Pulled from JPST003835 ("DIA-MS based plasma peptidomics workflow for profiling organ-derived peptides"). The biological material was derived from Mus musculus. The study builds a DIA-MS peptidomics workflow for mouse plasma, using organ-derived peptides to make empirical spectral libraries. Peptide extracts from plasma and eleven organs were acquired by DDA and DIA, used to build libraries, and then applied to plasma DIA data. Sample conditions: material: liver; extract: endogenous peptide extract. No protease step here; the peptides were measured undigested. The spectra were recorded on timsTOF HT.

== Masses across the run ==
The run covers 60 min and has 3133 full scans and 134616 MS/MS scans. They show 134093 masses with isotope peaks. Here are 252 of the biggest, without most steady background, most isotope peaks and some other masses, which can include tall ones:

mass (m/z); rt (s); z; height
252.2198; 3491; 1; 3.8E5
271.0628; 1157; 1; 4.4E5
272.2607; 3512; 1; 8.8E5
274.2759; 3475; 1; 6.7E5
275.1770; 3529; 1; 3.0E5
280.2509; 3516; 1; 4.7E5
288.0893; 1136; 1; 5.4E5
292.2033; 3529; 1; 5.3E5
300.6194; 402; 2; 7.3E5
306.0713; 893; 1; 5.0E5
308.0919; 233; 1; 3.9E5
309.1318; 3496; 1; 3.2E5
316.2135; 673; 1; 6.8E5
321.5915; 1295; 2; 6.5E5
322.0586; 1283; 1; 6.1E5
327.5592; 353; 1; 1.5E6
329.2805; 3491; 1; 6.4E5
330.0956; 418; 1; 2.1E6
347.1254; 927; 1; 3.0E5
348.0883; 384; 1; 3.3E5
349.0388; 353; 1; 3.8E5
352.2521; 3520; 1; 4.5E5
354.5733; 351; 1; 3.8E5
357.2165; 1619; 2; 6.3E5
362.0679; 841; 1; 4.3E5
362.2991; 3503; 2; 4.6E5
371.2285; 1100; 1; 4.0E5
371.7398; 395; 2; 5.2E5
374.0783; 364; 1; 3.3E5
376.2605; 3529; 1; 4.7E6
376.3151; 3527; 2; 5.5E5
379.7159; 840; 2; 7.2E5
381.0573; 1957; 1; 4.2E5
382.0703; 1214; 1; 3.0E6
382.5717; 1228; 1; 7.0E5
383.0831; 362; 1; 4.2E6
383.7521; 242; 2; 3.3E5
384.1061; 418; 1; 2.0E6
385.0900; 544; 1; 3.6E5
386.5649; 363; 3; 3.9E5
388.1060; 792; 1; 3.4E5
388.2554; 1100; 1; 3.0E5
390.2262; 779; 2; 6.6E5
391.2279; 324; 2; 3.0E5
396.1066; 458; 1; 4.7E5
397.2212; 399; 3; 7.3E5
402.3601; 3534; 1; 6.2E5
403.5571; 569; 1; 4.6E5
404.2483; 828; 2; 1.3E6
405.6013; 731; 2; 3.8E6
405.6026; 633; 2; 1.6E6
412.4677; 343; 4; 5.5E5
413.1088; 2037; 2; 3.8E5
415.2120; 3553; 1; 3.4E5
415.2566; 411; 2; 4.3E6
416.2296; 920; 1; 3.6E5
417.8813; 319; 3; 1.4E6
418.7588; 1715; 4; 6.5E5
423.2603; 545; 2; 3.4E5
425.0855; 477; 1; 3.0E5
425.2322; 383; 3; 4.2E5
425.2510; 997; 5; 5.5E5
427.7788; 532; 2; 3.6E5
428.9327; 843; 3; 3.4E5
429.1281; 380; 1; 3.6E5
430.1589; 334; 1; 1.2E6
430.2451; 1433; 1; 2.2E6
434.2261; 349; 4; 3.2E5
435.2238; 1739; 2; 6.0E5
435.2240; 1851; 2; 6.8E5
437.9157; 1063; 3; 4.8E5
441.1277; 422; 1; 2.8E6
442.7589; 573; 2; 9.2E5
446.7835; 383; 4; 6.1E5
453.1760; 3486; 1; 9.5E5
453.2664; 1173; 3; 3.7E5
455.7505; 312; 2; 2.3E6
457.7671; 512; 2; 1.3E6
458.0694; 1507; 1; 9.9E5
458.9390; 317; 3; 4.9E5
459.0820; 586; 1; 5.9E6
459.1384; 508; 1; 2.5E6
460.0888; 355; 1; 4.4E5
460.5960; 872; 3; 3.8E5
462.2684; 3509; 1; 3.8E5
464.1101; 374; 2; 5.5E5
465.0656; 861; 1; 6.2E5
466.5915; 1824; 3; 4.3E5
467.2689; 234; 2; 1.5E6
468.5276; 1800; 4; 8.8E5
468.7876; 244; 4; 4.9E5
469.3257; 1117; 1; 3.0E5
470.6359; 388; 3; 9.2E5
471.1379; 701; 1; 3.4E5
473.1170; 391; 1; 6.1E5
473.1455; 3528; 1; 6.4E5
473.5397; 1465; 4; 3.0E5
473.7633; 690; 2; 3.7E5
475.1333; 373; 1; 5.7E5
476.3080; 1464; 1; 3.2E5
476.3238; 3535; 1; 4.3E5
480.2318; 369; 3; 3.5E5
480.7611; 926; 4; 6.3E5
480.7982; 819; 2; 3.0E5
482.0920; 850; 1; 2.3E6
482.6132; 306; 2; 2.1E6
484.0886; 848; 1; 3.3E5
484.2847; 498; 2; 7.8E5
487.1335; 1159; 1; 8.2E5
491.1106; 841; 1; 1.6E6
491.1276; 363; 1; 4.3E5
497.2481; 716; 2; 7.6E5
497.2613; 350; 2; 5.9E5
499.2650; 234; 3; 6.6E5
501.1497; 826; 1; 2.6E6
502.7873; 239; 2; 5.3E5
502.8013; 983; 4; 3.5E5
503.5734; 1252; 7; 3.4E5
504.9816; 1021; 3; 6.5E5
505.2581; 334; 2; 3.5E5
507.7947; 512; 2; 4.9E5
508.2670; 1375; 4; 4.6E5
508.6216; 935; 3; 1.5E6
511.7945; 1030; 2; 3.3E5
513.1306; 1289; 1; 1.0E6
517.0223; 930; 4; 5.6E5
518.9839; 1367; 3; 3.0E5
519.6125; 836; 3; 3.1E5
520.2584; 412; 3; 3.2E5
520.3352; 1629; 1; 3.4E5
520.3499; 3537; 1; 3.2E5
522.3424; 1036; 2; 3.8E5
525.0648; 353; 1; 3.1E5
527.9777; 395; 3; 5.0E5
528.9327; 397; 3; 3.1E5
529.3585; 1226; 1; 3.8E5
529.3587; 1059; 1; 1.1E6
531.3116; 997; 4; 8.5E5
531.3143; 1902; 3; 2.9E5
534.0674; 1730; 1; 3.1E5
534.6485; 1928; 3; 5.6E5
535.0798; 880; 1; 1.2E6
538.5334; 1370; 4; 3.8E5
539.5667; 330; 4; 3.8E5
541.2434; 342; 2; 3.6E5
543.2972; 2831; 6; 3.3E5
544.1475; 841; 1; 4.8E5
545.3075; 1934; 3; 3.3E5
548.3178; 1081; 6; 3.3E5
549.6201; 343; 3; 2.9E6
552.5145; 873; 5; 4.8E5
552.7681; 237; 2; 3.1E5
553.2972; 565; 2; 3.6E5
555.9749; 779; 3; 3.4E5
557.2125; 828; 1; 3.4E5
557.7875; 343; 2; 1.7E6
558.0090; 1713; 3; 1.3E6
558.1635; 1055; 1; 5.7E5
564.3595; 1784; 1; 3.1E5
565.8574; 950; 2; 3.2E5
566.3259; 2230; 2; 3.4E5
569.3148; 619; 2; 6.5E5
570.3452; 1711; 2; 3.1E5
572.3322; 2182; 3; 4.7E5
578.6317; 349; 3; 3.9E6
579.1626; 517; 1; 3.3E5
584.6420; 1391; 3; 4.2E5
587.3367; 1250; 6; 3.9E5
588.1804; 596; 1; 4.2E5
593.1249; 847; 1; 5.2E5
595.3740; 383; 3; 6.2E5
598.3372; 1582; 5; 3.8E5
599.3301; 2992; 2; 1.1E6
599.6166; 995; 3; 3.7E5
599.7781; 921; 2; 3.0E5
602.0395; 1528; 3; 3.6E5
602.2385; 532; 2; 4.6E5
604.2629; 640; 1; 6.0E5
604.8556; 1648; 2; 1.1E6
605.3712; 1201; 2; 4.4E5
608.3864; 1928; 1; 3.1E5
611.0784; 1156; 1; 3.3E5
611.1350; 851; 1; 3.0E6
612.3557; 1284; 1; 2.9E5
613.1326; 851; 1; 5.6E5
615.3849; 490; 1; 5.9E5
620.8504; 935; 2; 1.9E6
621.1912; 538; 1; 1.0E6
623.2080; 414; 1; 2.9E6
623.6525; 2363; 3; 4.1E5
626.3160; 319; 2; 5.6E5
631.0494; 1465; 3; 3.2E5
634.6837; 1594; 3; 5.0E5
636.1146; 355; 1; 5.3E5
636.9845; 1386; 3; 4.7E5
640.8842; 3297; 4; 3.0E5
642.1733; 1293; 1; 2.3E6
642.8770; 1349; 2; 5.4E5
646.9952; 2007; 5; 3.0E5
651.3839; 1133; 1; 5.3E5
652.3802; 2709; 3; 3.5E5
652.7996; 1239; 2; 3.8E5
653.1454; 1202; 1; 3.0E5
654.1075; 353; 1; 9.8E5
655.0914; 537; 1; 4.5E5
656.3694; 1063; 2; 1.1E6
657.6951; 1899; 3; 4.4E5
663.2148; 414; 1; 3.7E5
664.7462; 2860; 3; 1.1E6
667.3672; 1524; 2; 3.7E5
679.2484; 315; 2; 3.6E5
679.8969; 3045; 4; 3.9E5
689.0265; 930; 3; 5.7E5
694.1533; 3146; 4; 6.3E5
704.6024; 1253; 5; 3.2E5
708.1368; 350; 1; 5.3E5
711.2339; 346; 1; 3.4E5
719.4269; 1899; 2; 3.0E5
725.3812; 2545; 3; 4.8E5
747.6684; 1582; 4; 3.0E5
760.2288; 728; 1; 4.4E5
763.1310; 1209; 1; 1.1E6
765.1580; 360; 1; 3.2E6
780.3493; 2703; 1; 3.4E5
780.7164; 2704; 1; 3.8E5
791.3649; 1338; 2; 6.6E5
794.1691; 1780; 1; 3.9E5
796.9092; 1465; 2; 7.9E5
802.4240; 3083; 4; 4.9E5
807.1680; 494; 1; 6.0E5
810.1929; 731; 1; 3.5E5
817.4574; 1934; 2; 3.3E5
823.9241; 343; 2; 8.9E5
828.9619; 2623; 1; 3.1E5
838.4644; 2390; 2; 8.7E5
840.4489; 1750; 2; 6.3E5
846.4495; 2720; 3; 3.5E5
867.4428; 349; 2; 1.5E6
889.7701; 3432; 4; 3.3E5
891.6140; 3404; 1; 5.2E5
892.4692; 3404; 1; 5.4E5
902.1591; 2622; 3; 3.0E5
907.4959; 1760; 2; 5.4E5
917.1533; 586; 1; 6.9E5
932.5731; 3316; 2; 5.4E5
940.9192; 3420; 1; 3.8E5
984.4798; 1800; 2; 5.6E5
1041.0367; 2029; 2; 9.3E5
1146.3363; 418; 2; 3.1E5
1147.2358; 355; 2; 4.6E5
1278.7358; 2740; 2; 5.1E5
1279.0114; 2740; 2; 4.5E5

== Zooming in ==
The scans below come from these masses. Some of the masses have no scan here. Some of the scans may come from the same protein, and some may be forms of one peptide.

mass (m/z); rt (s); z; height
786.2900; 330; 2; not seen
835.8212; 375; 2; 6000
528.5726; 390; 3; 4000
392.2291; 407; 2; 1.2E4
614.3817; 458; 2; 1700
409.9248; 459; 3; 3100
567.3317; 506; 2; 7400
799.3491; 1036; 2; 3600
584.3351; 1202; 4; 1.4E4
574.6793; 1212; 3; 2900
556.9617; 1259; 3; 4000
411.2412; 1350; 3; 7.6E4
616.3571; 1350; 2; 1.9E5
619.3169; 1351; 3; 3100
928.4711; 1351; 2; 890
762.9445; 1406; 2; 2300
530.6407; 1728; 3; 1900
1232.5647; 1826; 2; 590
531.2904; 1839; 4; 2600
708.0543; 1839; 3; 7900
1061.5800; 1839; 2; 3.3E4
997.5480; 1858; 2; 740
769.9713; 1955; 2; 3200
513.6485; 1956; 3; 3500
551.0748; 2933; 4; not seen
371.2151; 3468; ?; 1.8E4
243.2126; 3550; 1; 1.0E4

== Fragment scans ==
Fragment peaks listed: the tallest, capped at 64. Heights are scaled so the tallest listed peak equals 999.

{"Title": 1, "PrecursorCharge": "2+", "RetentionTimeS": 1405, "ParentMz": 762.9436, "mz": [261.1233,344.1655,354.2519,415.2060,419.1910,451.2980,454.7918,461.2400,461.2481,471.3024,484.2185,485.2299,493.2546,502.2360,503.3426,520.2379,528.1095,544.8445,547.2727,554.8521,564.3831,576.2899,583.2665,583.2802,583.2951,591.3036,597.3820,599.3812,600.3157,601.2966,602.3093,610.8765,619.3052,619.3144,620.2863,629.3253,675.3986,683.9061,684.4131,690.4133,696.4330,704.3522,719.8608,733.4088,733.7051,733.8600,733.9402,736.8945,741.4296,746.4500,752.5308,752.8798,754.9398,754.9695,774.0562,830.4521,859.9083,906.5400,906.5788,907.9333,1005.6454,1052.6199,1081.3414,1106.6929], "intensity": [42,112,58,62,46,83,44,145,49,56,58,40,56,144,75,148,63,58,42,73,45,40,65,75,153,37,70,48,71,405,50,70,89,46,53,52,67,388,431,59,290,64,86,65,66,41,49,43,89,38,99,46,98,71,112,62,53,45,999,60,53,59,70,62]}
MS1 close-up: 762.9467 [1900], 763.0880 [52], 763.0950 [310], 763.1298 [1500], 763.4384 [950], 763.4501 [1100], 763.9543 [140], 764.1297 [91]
Annotated peaks: [(599.38, "y5"), (696.43, "y6 +P"), (906.58, "y8 +PL"), (1005.65, "y9 +V"), (1106.69, "y10 +T"), (683.91, "y12 2+ +PY"), (419.19, "b4"), (520.24, "b5 +T"), (619.31, "b6 +V"), (544.84, "y10-H2O 2+"), (675.40, "y12-NH3 2+"), (502.24, "b5-H2O"), (601.30, "b6-H2O"), (261.12, "PY internal"), (451.30, "PKKP internal"), (461.24, "PYTV internal"), (564.38, "PLPKK internal"), (684.41, "y12 2+ M+1")]
Match: SAPYTVPLPKKPVQ - fairly confident

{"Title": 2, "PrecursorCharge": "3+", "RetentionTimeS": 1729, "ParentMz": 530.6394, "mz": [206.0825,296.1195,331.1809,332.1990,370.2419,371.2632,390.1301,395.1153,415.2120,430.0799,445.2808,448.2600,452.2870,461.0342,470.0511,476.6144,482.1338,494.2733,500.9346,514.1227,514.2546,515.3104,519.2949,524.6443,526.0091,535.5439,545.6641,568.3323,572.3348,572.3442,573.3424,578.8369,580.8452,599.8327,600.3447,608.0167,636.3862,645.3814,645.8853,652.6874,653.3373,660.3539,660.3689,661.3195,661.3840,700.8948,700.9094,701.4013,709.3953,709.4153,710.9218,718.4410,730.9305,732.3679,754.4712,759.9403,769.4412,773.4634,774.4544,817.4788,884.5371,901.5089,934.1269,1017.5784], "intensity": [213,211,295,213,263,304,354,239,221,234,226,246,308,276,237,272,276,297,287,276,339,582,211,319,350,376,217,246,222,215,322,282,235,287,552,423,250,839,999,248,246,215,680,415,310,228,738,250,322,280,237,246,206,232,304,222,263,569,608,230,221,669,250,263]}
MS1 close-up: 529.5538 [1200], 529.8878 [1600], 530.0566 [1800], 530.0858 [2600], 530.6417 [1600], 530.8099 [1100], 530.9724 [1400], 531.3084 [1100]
Annotated peaks: [(332.20, "y3 +GQK"), (445.28, "y4 +L"), (573.34, "y5 +Q"), (660.37, "y6 +S"), (773.46, "y7 +L"), (901.51, "y8 +Q"), (515.31, "y9 2+ +K"), (645.38, "y11 2+ +FI"), (709.42, "y12 2+ +Q"), (759.94, "y13 2+ +T"), (1017.58, "b9"), (636.39, "y11-H2O 2+"), (700.89, "y12-NH3 2+"), (524.64, "precursor-H2O 3+"), (645.89, "y11 2+ M+1"), (701.40, "y12-NH3 2+ M+1")]
Match: ATQFIKQLSQLGQK - confident

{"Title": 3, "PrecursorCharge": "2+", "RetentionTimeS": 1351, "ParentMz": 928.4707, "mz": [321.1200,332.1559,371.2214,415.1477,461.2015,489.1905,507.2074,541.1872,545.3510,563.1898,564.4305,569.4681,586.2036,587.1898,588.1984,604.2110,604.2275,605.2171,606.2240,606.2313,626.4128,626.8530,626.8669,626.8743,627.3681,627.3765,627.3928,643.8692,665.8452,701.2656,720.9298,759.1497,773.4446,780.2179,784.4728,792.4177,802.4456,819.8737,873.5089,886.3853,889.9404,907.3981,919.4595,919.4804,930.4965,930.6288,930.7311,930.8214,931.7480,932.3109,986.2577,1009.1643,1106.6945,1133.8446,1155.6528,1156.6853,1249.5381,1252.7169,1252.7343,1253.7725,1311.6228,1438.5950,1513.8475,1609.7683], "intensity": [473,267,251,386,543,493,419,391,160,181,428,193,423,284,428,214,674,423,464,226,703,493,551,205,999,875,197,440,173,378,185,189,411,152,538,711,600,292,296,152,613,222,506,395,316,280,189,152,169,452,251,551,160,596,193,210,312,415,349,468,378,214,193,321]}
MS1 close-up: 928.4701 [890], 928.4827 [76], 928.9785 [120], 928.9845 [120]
Annotated peaks: [(545.35, "y4"), (773.44, "y6 +EV"), (1155.65, "y10"), (1252.73, "y11 +P"), (626.87, "y11 2+"), (792.42, "y14 2+ +SED"), (489.19, "b5"), (604.23, "b6 +D"), (701.27, "b7 +P"), (1311.62, "b13"), (627.38, "y5-NH3"), (586.20, "b6-H2O"), (587.19, "b6-NH3"), (461.20, "a5"), (919.46, "precursor-H2O 2+")]
Match: ASNSEDPPSVVEVRKLE - fairly confident

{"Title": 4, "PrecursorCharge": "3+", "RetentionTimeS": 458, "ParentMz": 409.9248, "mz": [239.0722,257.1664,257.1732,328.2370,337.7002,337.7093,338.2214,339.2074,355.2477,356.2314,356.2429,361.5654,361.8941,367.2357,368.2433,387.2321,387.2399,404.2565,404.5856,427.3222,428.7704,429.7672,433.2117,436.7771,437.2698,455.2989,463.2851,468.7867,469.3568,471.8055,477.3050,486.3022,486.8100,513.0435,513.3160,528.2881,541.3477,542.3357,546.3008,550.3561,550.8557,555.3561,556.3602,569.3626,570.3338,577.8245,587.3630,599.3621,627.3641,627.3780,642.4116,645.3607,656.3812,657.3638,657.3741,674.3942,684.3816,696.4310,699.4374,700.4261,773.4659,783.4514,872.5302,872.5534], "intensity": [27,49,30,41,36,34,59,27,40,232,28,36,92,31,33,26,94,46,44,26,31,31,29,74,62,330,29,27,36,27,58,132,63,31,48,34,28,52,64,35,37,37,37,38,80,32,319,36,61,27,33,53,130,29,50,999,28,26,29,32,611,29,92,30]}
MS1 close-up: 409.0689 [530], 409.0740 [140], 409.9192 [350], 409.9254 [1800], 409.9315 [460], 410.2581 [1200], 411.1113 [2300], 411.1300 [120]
Annotated peaks: [(587.36, "y6"), (674.39, "y7 +S"), (337.70, "y7 2+"), (773.47, "y8 +V"), (387.23, "y8 2+"), (872.53, "y9 +V"), (436.78, "y9 2+"), (486.30, "y10 2+ +V"), (550.36, "y11 2+ +K"), (367.24, "y11 3+"), (356.23, "b4"), (455.30, "b5 +V"), (513.32, "y5-NH3"), (570.33, "y6-NH3"), (656.38, "y7-H2O"), (657.36, "y7-NH3"), (477.31, "y10-H2O 2+"), (541.35, "y11-H2O 2+"), (338.22, "b4-H2O"), (339.21, "b4-NH3"), (328.24, "a4"), (550.86, "y11 2+ M+1")]
Match: GAKVVVSGGRGLK - confident

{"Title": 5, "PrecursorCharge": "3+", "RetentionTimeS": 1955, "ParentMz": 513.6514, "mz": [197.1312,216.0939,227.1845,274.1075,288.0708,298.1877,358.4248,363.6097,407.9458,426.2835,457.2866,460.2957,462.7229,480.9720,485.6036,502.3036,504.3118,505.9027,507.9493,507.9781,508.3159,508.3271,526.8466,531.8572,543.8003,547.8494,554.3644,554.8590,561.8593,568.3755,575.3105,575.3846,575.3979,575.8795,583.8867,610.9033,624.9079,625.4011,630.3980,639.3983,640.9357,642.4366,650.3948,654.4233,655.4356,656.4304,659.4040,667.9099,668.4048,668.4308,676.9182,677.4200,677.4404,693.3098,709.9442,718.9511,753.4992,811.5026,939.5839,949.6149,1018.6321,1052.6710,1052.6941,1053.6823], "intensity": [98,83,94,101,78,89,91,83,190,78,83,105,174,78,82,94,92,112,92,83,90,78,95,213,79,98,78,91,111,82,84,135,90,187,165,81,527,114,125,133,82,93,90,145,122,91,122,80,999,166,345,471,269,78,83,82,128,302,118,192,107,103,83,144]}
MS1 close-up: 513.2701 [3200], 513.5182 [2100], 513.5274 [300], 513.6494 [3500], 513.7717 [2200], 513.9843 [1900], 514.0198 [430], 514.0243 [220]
Annotated peaks: [(676.92, "y12 2+"), (811.50, "b7"), (939.58, "b8 +K"), (624.91, "b11 2+ +PVL"), (668.43, "b12 2+ +S"), (274.11, "y3-NH3"), (667.91, "y12-H2O 2+"), (668.40, "y12-NH3 2+"), (1018.63, "b9-H2O"), (659.40, "b12-H2O 2+"), (507.98, "precursor-NH3 3+"), (508.32, "precursor-NH3 3+ M+1"), (677.42, "y12 2+ M+1")]
Match: SVLLRELKPVLSQG - fairly confident

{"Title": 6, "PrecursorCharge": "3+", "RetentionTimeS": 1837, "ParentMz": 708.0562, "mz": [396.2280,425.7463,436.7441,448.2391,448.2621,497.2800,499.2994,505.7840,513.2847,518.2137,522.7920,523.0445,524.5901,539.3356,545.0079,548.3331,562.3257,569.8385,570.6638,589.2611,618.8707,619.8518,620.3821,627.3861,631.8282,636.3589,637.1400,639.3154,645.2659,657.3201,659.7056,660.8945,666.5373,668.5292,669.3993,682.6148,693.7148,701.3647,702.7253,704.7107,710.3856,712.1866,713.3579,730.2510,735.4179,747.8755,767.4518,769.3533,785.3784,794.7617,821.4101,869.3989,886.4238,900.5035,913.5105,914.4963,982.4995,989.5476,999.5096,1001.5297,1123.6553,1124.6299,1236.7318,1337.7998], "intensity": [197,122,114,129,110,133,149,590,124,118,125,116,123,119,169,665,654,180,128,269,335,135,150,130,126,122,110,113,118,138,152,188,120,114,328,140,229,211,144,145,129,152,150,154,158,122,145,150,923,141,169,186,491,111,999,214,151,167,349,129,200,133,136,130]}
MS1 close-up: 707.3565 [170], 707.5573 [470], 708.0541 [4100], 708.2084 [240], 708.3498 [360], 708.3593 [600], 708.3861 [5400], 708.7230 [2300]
Annotated peaks: [(518.21, "y4"), (589.26, "y5 +A"), (785.38, "y7 +PV"), (886.42, "y8 +T"), (999.51, "y9 +I"), (627.39, "b6"), (913.51, "b9 +ATN"), (505.78, "b10 2+ +P"), (1123.66, "b11 +I"), (562.33, "b11 2+"), (1236.73, "b12 +I"), (618.87, "b12 2+"), (1337.80, "b13 +T"), (669.40, "b13 2+"), (767.45, "b15 2+ +PV"), (869.40, "y8-NH3"), (982.50, "y9-NH3"), (448.26, "b9-H2O 2+"), (497.28, "b10-NH3 2+")]
Match: KIQASVATNPIITPVAQENQ - fairly confident

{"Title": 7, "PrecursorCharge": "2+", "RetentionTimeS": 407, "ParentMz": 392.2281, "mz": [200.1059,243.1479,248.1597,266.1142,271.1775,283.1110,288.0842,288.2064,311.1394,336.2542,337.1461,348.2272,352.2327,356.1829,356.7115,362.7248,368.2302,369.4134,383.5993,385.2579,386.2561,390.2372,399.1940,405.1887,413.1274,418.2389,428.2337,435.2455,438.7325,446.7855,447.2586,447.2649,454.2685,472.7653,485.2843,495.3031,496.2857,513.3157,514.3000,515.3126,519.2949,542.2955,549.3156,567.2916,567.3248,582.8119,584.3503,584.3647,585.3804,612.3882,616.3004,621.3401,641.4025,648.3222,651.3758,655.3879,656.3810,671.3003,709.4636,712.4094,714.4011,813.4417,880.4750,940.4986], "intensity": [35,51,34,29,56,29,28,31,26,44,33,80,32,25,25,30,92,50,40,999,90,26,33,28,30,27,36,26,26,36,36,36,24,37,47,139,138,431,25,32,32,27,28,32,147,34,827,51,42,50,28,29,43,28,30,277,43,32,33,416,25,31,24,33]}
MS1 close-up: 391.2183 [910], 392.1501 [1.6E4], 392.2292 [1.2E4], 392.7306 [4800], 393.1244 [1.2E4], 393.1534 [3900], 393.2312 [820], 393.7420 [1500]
Annotated peaks: [(288.21, "y2 +LR"), (385.26, "y3 +P"), (513.32, "y4 +Q"), (584.35, "y5 +A"), (655.39, "y6 +A"), (712.41, "y7 +G"), (356.71, "y7 2+"), (200.11, "b3 +AGA"), (399.19, "b5 +AQ"), (271.18, "y2-NH3"), (368.23, "y3-NH3"), (495.30, "y4-H2O"), (496.29, "y4-NH3"), (567.32, "y5-NH3")]
Match: AGAAQPLR - confident

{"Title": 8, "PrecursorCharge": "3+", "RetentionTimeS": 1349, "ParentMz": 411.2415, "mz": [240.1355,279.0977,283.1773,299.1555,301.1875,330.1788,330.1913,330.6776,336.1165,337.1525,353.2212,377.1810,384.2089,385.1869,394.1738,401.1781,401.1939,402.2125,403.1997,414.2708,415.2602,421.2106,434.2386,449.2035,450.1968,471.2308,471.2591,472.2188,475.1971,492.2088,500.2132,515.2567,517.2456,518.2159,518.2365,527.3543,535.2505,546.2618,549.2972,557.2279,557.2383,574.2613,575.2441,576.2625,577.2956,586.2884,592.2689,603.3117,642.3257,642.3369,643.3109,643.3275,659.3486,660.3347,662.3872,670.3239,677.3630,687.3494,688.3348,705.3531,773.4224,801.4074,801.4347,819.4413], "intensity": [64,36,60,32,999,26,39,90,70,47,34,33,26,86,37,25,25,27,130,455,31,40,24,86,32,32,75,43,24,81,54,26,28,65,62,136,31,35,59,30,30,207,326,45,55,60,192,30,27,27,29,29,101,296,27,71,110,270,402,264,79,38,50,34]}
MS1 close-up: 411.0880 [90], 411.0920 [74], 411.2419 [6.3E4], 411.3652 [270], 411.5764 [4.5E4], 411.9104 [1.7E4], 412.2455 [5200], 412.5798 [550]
Annotated peaks: [(301.19, "y3 +PGK"), (414.27, "y4 +L"), (527.35, "y5 +I"), (535.25, "b4"), (592.27, "b5 +G"), (705.35, "b6 +I"), (283.18, "y3-H2O"), (240.14, "b2-NH3"), (402.21, "b3-H2O"), (403.20, "b3-NH3"), (517.25, "b4-H2O"), (574.26, "b5-H2O"), (575.24, "b5-NH3"), (687.35, "b6-H2O"), (688.33, "b6-NH3"), (801.41, "b7-NH3"), (677.36, "a6"), (279.10, "YD internal"), (336.12, "YDG internal"), (449.20, "YDGI internal")]
Match: QKYDGIILPGK - confident

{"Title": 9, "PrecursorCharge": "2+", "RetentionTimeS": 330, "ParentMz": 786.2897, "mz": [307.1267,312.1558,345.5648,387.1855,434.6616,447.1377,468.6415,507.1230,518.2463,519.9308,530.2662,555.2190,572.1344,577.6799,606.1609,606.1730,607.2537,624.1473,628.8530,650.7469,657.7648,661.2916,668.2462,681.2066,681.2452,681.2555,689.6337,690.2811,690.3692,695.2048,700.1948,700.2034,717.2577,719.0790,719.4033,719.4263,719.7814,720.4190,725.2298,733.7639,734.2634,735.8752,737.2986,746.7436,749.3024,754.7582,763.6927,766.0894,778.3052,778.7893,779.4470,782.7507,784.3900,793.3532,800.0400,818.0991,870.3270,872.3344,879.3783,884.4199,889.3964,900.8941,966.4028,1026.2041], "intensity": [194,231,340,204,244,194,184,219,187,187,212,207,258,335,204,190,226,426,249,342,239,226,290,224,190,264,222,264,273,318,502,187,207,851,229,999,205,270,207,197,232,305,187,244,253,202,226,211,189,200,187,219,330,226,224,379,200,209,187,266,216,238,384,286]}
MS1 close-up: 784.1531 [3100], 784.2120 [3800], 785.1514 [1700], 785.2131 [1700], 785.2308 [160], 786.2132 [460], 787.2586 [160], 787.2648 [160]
Annotated peaks: [(307.13, "y3 +NSS"), (879.38, "y8"), (966.40, "y9 +S"), (606.17, "b5"), (733.76, "b13 2+"), (681.25, "b12-H2O 2+"), (734.26, "b13 2+ M+1")]
Match: MDDDESDEKEANSS - fairly confident

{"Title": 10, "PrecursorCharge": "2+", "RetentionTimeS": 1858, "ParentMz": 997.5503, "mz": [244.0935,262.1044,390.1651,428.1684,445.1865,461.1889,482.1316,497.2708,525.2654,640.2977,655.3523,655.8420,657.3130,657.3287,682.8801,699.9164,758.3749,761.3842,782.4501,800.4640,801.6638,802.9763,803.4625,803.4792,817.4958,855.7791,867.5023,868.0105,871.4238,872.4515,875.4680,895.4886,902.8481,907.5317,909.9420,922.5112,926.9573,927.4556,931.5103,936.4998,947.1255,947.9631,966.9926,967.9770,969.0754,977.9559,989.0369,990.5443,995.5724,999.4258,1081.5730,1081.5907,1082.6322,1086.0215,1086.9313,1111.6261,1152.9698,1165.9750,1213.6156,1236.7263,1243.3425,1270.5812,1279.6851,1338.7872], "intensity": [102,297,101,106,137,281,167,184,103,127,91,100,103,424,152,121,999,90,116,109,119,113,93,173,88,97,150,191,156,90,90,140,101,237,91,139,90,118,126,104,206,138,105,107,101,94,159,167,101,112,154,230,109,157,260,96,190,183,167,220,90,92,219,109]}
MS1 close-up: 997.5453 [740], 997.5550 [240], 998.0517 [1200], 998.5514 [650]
Against scan 6, the neutral mass is about 128.06 Da lighter. Shared peaks include scan 6's b12. Shifted by that mass: that scan's y7 to 657.31 (y6 here), y8 to 758.37 (y7 here).
Annotated peaks: [(262.10, "y2 +EN"), (390.17, "y3 +Q"), (657.31, "y6 +PVA"), (758.37, "y7 +T"), (1081.59, "y10 +PII"), (1236.73, "b12"), (802.98, "b16 2+"), (931.51, "b18 2+ +QE"), (244.09, "y2-H2O"), (640.30, "y6-NH3"), (782.45, "b8-NH3"), (895.49, "b9-H2O"), (497.27, "b10-NH3 2+"), (922.51, "b18-H2O 2+"), (989.04, "precursor-NH3 2+"), (525.27, "PVAQE internal"), (803.48, "b16 2+ M+1")]
Match: KIQASVATNPIITPVAQEN - fairly confident

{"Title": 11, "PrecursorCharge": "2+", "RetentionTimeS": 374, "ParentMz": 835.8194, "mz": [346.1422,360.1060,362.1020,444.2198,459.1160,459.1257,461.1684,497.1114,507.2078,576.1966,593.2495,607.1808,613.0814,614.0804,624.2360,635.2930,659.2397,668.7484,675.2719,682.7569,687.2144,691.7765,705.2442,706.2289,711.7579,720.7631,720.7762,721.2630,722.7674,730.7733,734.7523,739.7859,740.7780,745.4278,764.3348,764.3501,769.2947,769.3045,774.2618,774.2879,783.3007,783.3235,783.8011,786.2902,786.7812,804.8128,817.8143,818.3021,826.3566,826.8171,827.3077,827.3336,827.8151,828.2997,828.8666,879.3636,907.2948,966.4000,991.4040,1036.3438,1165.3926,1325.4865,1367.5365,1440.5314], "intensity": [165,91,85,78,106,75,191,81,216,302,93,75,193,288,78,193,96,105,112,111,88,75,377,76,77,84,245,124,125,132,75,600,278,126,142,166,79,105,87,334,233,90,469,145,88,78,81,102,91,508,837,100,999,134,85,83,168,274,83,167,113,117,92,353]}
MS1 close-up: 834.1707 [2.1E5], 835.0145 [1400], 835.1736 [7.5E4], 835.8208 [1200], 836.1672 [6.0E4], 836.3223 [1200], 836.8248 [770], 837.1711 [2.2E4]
Compared with scan 9, this peptide measures about 99.06 Da heavier. Recurring here: scan 9's y8 and y9. Shifted by that mass, divided by the ion's charge: scan 9's b5 to 705.24 (b6 here), b13 2+ to 783.30 (b14 2+ here).
Annotated peaks: [(507.21, "y5"), (635.29, "y6 +K"), (764.33, "y7 +E"), (879.36, "y8 +D"), (966.40, "y9 +S"), (1325.49, "y12 +DDE"), (1440.53, "y13 +D"), (720.76, "y13 2+"), (786.29, "y14 2+ +M"), (346.14, "b3 +VMD"), (461.17, "b4 +D"), (576.20, "b5 +D"), (705.24, "b6 +E"), (907.29, "b8 +SD"), (1036.34, "b9 +E"), (682.76, "b12 2+ +KEA"), (739.79, "b13 2+ +N"), (783.30, "b14 2+ +S"), (711.76, "y13-H2O 2+"), (774.26, "b7-H2O"), (730.77, "b13-H2O 2+"), (774.29, "b14-H2O 2+"), (826.82, "precursor-H2O 2+"), (827.31, "precursor-NH3 2+"), (360.11, "DDE internal"), (362.10, "MDD internal"), (721.26, "y13 2+ M+1"), (827.82, "precursor-NH3 2+ M+1")]
Match: VMDDDESDEKEANSS - confident

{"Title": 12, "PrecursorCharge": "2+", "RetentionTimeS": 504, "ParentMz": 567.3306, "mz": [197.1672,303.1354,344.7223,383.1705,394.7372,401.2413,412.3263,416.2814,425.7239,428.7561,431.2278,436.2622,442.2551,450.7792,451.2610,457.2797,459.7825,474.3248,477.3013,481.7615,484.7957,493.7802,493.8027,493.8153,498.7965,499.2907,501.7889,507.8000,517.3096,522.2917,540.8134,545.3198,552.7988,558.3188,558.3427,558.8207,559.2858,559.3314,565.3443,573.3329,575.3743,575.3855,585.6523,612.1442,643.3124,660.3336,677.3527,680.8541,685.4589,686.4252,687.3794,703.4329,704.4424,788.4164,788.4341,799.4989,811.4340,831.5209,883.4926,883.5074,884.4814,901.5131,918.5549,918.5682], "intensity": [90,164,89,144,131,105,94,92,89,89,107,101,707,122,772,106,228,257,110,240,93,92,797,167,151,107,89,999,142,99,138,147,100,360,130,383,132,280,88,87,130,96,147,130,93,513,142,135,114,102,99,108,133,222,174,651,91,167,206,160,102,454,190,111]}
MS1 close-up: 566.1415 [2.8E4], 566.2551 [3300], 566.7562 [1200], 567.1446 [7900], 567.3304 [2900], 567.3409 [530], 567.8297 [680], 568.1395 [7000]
Annotated peaks: [(474.32, "y4"), (575.37, "y5 +T"), (703.43, "y6 +Q"), (831.52, "y7 +K"), (918.57, "y8 +S"), (459.78, "y8 2+"), (303.14, "b3 +TNS"), (431.23, "b4 +K"), (559.29, "b5 +Q"), (660.33, "b6 +T"), (788.43, "b7 +K"), (901.51, "b8 +L"), (451.26, "b8 2+"), (507.80, "b9 2+ +L"), (558.34, "y5-NH3"), (450.78, "y8-H2O 2+"), (643.31, "b6-NH3"), (883.49, "b8-H2O"), (884.48, "b8-NH3"), (442.26, "b8-H2O 2+"), (498.80, "b9-H2O 2+"), (499.29, "b9-NH3 2+"), (558.32, "precursor-H2O 2+"), (558.82, "precursor-NH3 2+")]
Match: TNSKQTKLLT - confident

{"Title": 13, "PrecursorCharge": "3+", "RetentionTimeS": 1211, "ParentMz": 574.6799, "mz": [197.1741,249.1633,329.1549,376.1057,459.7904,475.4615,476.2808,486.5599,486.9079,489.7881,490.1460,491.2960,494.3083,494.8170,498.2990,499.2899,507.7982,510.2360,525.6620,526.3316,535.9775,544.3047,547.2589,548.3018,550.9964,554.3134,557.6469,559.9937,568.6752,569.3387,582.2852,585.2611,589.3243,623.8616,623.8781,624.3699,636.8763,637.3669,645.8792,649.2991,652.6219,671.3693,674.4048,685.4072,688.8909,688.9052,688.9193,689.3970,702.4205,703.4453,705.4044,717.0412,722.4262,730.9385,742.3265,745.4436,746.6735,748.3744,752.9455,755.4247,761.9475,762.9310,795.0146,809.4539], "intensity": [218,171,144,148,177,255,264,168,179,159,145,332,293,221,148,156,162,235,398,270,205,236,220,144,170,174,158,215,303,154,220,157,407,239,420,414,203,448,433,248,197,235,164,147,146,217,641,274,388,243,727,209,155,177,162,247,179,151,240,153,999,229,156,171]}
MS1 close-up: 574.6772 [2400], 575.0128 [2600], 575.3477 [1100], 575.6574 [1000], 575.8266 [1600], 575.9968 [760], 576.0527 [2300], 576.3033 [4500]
Against scan 12, the neutral mass is about 588.37 Da heavier. The peaks in common include scan 12's y6 and y8 2+. Moved by the same mass, divided by the ion's charge: that scan's b8 2+ to 745.44 (b13 2+ here).
Annotated peaks: [(703.45, "y6"), (459.79, "y8 2+ +SK"), (623.88, "y11 2+ +LTN"), (705.40, "y12 2+ +Y"), (761.95, "y13 2+ +L"), (476.28, "b4"), (688.91, "b12 2+"), (745.44, "b13 2+ +L"), (507.80, "y9-H2O 2+"), (752.95, "y13-H2O 2+"), (568.68, "precursor-H2O 3+")]
Match: AKLYLTNSKQTKLLT - confident

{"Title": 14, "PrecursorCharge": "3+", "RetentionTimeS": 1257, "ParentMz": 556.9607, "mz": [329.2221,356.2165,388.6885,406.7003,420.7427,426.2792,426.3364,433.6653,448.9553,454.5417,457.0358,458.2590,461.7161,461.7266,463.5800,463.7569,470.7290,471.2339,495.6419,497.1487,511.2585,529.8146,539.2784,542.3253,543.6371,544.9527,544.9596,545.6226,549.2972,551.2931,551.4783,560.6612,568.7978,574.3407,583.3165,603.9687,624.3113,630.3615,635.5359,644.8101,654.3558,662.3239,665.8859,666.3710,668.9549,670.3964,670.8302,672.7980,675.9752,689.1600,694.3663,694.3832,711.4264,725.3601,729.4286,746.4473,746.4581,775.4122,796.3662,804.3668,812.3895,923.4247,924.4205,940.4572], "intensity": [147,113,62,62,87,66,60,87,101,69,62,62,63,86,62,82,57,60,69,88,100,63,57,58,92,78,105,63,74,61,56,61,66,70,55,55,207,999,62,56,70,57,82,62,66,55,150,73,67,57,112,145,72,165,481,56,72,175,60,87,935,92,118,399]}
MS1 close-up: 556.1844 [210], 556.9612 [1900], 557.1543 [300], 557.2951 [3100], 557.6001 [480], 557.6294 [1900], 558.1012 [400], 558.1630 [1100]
Annotated peaks: [(624.31, "y5"), (725.36, "y6 +T"), (812.39, "y7 +S"), (406.70, "y7 2+"), (940.46, "y8 +Q"), (470.73, "y8 2+"), (670.83, "y12 2+"), (329.22, "b3 +KSL"), (426.28, "b4 +P"), (630.36, "b6 +FG"), (729.43, "b7 +V"), (775.41, "b14 2+"), (923.42, "y8-NH3"), (461.73, "y8-H2O 2+"), (511.26, "y9-H2O 2+"), (662.32, "y12-NH3 2+"), (711.43, "b7-H2O"), (356.22, "b7-H2O 2+"), (420.74, "b8-NH3 2+"), (463.76, "b9-H2O 2+"), (551.29, "precursor-NH3 3+"), (471.23, "y8 2+ M+1")]
Match: KSLPFGVQSTQRGYT - confident

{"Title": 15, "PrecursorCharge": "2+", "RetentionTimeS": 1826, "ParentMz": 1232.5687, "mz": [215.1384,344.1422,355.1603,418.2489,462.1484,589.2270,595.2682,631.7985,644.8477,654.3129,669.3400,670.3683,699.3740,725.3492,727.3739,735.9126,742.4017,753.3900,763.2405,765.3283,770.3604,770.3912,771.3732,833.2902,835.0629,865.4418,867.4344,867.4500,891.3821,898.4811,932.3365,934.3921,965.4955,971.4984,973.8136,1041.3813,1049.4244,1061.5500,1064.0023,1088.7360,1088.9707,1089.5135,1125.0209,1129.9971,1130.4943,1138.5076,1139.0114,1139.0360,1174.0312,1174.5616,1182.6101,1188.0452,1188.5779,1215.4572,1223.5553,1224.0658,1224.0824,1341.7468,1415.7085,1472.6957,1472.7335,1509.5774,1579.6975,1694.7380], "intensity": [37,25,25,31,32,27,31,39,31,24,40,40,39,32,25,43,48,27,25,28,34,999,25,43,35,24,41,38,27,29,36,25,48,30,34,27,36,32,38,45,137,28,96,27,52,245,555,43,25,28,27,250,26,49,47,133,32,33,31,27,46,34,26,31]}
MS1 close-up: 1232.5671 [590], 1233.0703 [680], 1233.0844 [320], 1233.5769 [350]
Annotated peaks: [(1049.42, "y10"), (1694.74, "y17"), (669.34, "b6"), (770.39, "b7 +T"), (867.45, "b8 +P"), (1061.55, "b10 +PP"), (1415.71, "b14"), (1472.73, "b15 +G"), (1579.70, "y16-H2O"), (742.40, "a7"), (1223.56, "precursor-H2O 2+"), (1224.07, "precursor-NH3 2+"), (344.14, "DEV internal"), (355.16, "PGEA internal")]
Match: PLVTEETPPPPGEAGSEEDDEVVA - fairly confident

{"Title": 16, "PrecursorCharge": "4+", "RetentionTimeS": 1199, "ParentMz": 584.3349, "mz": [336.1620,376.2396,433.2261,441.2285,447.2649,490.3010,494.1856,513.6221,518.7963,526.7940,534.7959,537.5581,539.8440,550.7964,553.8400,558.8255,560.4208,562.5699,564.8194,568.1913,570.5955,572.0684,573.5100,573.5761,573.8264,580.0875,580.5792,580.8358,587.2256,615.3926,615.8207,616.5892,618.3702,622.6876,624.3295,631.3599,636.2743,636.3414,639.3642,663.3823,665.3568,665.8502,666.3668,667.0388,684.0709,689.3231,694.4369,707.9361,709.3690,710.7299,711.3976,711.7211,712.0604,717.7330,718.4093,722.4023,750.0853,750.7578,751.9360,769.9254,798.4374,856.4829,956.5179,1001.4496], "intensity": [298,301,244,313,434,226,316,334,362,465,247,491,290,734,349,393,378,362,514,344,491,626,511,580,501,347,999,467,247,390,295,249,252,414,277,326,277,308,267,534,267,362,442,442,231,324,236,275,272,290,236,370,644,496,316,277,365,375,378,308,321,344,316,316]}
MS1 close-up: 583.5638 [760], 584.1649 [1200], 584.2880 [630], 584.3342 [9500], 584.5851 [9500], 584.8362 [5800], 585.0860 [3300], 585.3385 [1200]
Annotated peaks: [(631.36, "y6"), (550.80, "y10 2+"), (769.93, "y14 2+"), (513.62, "y14 3+"), (798.44, "y15 2+ +G"), (665.36, "y18 3+ +ERL"), (447.26, "b8 2+"), (580.09, "precursor-NH3 4+")]
Match: AIRERLGPLVEQGRQRTANLG - fairly confident

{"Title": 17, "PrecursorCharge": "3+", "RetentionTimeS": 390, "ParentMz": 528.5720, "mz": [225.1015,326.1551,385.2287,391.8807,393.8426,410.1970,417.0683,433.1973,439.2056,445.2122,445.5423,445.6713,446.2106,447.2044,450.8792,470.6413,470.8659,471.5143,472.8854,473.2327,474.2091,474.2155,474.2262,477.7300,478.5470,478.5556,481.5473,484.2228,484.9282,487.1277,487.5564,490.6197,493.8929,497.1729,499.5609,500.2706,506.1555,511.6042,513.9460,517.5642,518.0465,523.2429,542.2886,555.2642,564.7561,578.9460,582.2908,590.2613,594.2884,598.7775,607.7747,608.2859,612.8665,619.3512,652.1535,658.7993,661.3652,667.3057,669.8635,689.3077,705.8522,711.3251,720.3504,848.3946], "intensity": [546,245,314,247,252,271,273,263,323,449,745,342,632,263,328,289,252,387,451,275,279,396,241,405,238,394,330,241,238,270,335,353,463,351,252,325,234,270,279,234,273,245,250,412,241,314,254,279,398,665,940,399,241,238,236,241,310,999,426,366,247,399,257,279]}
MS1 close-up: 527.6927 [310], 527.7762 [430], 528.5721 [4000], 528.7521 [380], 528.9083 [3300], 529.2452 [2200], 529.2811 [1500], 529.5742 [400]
Annotated peaks: [(720.35, "y6"), (848.39, "y7 +Q"), (555.26, "y10 2+ +GFG"), (598.78, "y11 2+ +S"), (667.31, "y12 2+ +H"), (474.22, "y13 3+ +S"), (607.77, "b11 2+"), (689.31, "b12 2+ +Y"), (590.26, "y11-NH3 2+"), (658.80, "y12-NH3 2+")]
Match: YSHSGFGQGRHYTS - confident

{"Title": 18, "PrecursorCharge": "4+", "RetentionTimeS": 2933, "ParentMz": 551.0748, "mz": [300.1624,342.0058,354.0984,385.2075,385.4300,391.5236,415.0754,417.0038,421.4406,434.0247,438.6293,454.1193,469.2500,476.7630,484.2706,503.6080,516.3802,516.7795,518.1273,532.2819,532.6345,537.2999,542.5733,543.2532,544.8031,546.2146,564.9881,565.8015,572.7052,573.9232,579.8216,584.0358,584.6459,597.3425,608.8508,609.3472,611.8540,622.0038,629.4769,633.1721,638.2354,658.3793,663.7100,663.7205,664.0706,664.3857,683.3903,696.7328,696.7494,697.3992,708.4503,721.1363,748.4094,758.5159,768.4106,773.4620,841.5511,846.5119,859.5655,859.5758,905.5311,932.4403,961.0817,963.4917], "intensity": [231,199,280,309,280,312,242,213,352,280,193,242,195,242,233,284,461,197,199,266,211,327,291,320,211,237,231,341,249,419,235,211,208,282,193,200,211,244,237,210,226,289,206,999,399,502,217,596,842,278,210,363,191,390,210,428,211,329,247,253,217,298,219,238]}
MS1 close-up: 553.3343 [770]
Annotated peaks: [(516.38, "y4"), (629.48, "y5 +I"), (758.52, "y6 +E"), (859.57, "y7 +T"), (608.85, "y10 2+ +PEM"), (658.38, "y11 2+ +V"), (663.72, "y17 3+"), (696.75, "y18 3+ +V"), (841.55, "y7-H2O"), (597.34, "b11-H2O 2+"), (609.35, "y10 2+ M+1")]
Match: IVADLFKVVPEMTEILKKK - fairly confident

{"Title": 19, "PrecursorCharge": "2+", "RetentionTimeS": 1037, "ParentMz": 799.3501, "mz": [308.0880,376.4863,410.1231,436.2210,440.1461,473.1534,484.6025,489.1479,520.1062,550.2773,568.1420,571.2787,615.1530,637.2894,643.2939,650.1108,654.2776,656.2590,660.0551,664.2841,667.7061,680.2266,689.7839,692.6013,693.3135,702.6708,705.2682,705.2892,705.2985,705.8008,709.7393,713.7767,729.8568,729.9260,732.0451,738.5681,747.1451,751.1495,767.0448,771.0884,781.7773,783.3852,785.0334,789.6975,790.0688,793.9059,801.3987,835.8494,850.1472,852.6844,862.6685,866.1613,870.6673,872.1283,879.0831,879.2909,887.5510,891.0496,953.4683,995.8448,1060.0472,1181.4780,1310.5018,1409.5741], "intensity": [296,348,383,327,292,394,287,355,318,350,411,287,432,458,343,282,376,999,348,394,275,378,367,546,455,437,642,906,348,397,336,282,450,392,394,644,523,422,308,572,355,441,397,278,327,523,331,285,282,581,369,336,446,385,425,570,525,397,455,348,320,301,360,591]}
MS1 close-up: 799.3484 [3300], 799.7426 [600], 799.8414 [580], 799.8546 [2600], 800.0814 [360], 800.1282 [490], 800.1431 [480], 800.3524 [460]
Annotated peaks: [(693.31, "b8"), (1181.48, "b12"), (1310.50, "b13 +E"), (1409.57, "b14 +V")]
Match: PPPGEAGSEEDDEVVA - fairly confident

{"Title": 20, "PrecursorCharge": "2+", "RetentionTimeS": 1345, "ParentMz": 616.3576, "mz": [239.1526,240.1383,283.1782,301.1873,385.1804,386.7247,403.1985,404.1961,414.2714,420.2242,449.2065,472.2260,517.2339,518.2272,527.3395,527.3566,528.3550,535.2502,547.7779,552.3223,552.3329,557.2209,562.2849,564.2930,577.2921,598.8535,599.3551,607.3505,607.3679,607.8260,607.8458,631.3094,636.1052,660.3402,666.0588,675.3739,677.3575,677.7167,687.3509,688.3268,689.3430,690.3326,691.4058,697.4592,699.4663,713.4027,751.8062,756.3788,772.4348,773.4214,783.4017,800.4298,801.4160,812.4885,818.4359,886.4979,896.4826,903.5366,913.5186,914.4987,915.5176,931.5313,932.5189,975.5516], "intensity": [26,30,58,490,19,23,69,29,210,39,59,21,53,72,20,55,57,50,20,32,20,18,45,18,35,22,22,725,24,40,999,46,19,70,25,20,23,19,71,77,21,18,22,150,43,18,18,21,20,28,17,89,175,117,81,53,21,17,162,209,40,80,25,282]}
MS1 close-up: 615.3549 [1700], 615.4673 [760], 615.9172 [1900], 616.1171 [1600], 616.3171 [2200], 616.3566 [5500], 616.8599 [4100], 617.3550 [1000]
Same neutral mass as scan 8, at another charge and at about the same time. Recurring here: scan 8's b4, y3, y4 and y5.
Annotated peaks: [(301.19, "y3 +PGK"), (414.27, "y4 +L"), (527.36, "y5 +I"), (697.46, "y7 +GI"), (812.49, "y8 +D"), (975.55, "y9 +Y"), (552.32, "y10 2+ +K"), (420.22, "b3 +QKY"), (535.25, "b4 +D"), (818.44, "b7 +GII"), (931.53, "b8 +L"), (283.18, "y3-H2O"), (239.15, "b2-H2O"), (240.14, "b2-NH3"), (403.20, "b3-NH3"), (517.23, "b4-H2O"), (518.23, "b4-NH3"), (687.35, "b6-H2O"), (688.33, "b6-NH3"), (800.43, "b7-H2O"), (801.42, "b7-NH3"), (913.52, "b8-H2O"), (914.50, "b8-NH3"), (903.54, "a8"), (607.35, "precursor-H2O 2+"), (607.85, "precursor-NH3 2+"), (449.21, "YDGI internal")]
Match: QKYDGIILPGK - confident

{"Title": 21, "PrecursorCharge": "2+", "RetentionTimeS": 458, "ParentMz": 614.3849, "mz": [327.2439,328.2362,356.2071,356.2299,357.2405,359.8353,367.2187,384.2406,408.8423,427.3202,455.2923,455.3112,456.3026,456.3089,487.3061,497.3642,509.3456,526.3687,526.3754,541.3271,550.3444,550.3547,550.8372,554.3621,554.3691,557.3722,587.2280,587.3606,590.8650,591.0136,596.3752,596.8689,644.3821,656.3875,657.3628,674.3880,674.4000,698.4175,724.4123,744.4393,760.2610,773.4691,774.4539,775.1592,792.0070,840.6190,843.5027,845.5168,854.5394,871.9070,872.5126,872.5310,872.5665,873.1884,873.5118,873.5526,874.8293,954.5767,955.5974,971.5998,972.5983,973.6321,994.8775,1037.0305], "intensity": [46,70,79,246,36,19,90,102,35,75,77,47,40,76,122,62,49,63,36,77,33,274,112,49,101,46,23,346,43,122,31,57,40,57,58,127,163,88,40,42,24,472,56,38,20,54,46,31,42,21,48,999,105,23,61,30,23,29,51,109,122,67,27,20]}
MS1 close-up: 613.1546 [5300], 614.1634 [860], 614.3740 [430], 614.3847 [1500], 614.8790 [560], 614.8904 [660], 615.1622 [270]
The same neutral mass as scan 4, at another charge and at about the same time. Recurring here: scan 4's b4, b5, y6, y7, y8, y9 and y11 2+.
Annotated peaks: [(587.36, "y6"), (674.40, "y7 +S"), (773.47, "y8 +V"), (872.53, "y9 +V"), (971.60, "y10 +V"), (550.35, "y11 2+ +K"), (356.23, "b4"), (455.29, "b5 +V"), (554.37, "b6 +V"), (698.42, "b8 +SG"), (541.33, "b12 2+"), (455.31, "y4-H2O"), (656.39, "y7-H2O"), (657.36, "y7-NH3"), (954.58, "y10-NH3"), (328.24, "a4"), (526.37, "a6"), (972.60, "y10 M+1")]
Match: GAKVVVSGGRGLK - confident

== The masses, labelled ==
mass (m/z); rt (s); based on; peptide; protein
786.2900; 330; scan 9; MDDDESDEKEANSS; Nfu1
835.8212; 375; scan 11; VMDDDESDEKEANSS; Nfu1
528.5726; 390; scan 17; YSHSGFGQGRHYTS; Fam98a
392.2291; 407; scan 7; AGAAQPLR; Apoe
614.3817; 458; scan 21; GAKVVVSGGRGLK; Etfa
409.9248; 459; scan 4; GAKVVVSGGRGLK; Etfa
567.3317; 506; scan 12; TNSKQTKLLT; Ap3b1 (or a close relative)
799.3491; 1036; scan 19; PPPGEAGSEEDDEVVA; Nfu1
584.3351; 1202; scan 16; AIRERLGPLVEQGRQRTANLG; Apoe
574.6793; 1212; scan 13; AKLYLTNSKQTKLLT; Ap3b1 (or a close relative)
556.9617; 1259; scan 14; KSLPFGVQSTQRGYT; Dpp7
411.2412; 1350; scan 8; QKYDGIILPGK; Rpl11
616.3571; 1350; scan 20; QKYDGIILPGK; Rpl11
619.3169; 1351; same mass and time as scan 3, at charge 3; ASNSEDPPSVVEVRKLE; Dpp7
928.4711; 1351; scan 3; ASNSEDPPSVVEVRKLE; Dpp7
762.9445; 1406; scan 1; SAPYTVPLPKKPVQ; Immt
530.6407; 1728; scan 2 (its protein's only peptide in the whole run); ATQFIKQLSQLGQK; Scfd1 (rests on one peptide)
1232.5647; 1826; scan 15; PLVTEETPPPPGEAGSEEDDEVVA; Nfu1
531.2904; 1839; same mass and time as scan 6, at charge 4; KIQASVATNPIITPVAQENQ; Apoe
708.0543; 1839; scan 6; KIQASVATNPIITPVAQENQ; Apoe
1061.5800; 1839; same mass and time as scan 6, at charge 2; KIQASVATNPIITPVAQENQ; Apoe
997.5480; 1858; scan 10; KIQASVATNPIITPVAQEN; Apoe
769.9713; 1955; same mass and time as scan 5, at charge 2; SVLLRELKPVLSQG; Ap3b1
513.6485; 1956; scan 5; SVLLRELKPVLSQG; Ap3b1
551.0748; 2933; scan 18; IVADLFKVVPEMTEILKKK; Etfa
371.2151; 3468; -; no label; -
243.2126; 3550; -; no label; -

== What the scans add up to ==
- Scans 3 and 14: 2 peptides of Dipeptidyl peptidase 2 (Dpp7, Q9ET22). These scans cover residues 122-136 and 459-475 of its 506 residues.
- Scans 4, 18 and 21: 2 peptides of Electron transfer flavoprotein subunit alpha, mitochondrial (Etfa, Q99LC5). These scans cover residues 214-226 and 315-333 of its 333 residues.
- Scans 5, 12 and 13: 3 peptides of AP-3 complex subunit beta-1 (Ap3b1, Q9Z1T1). These scans cover residues 542-556 and 1092-1105 of its 1105 residues. 2 of the peptides could also come from a close relative.
- Scans 6, 7, 10 and 16: 4 peptides of Apolipoprotein E (Apoe, P08226). These scans cover residues 186-214 and 292-311 of its 311 residues.
- Scans 9, 11, 15 and 19: 4 peptides of NFU1 iron-sulfur cluster scaffold homolog, mitochondrial (Nfu1, Q9QZ23). These scans cover residues 148-171 and 241-255 of its 255 residues.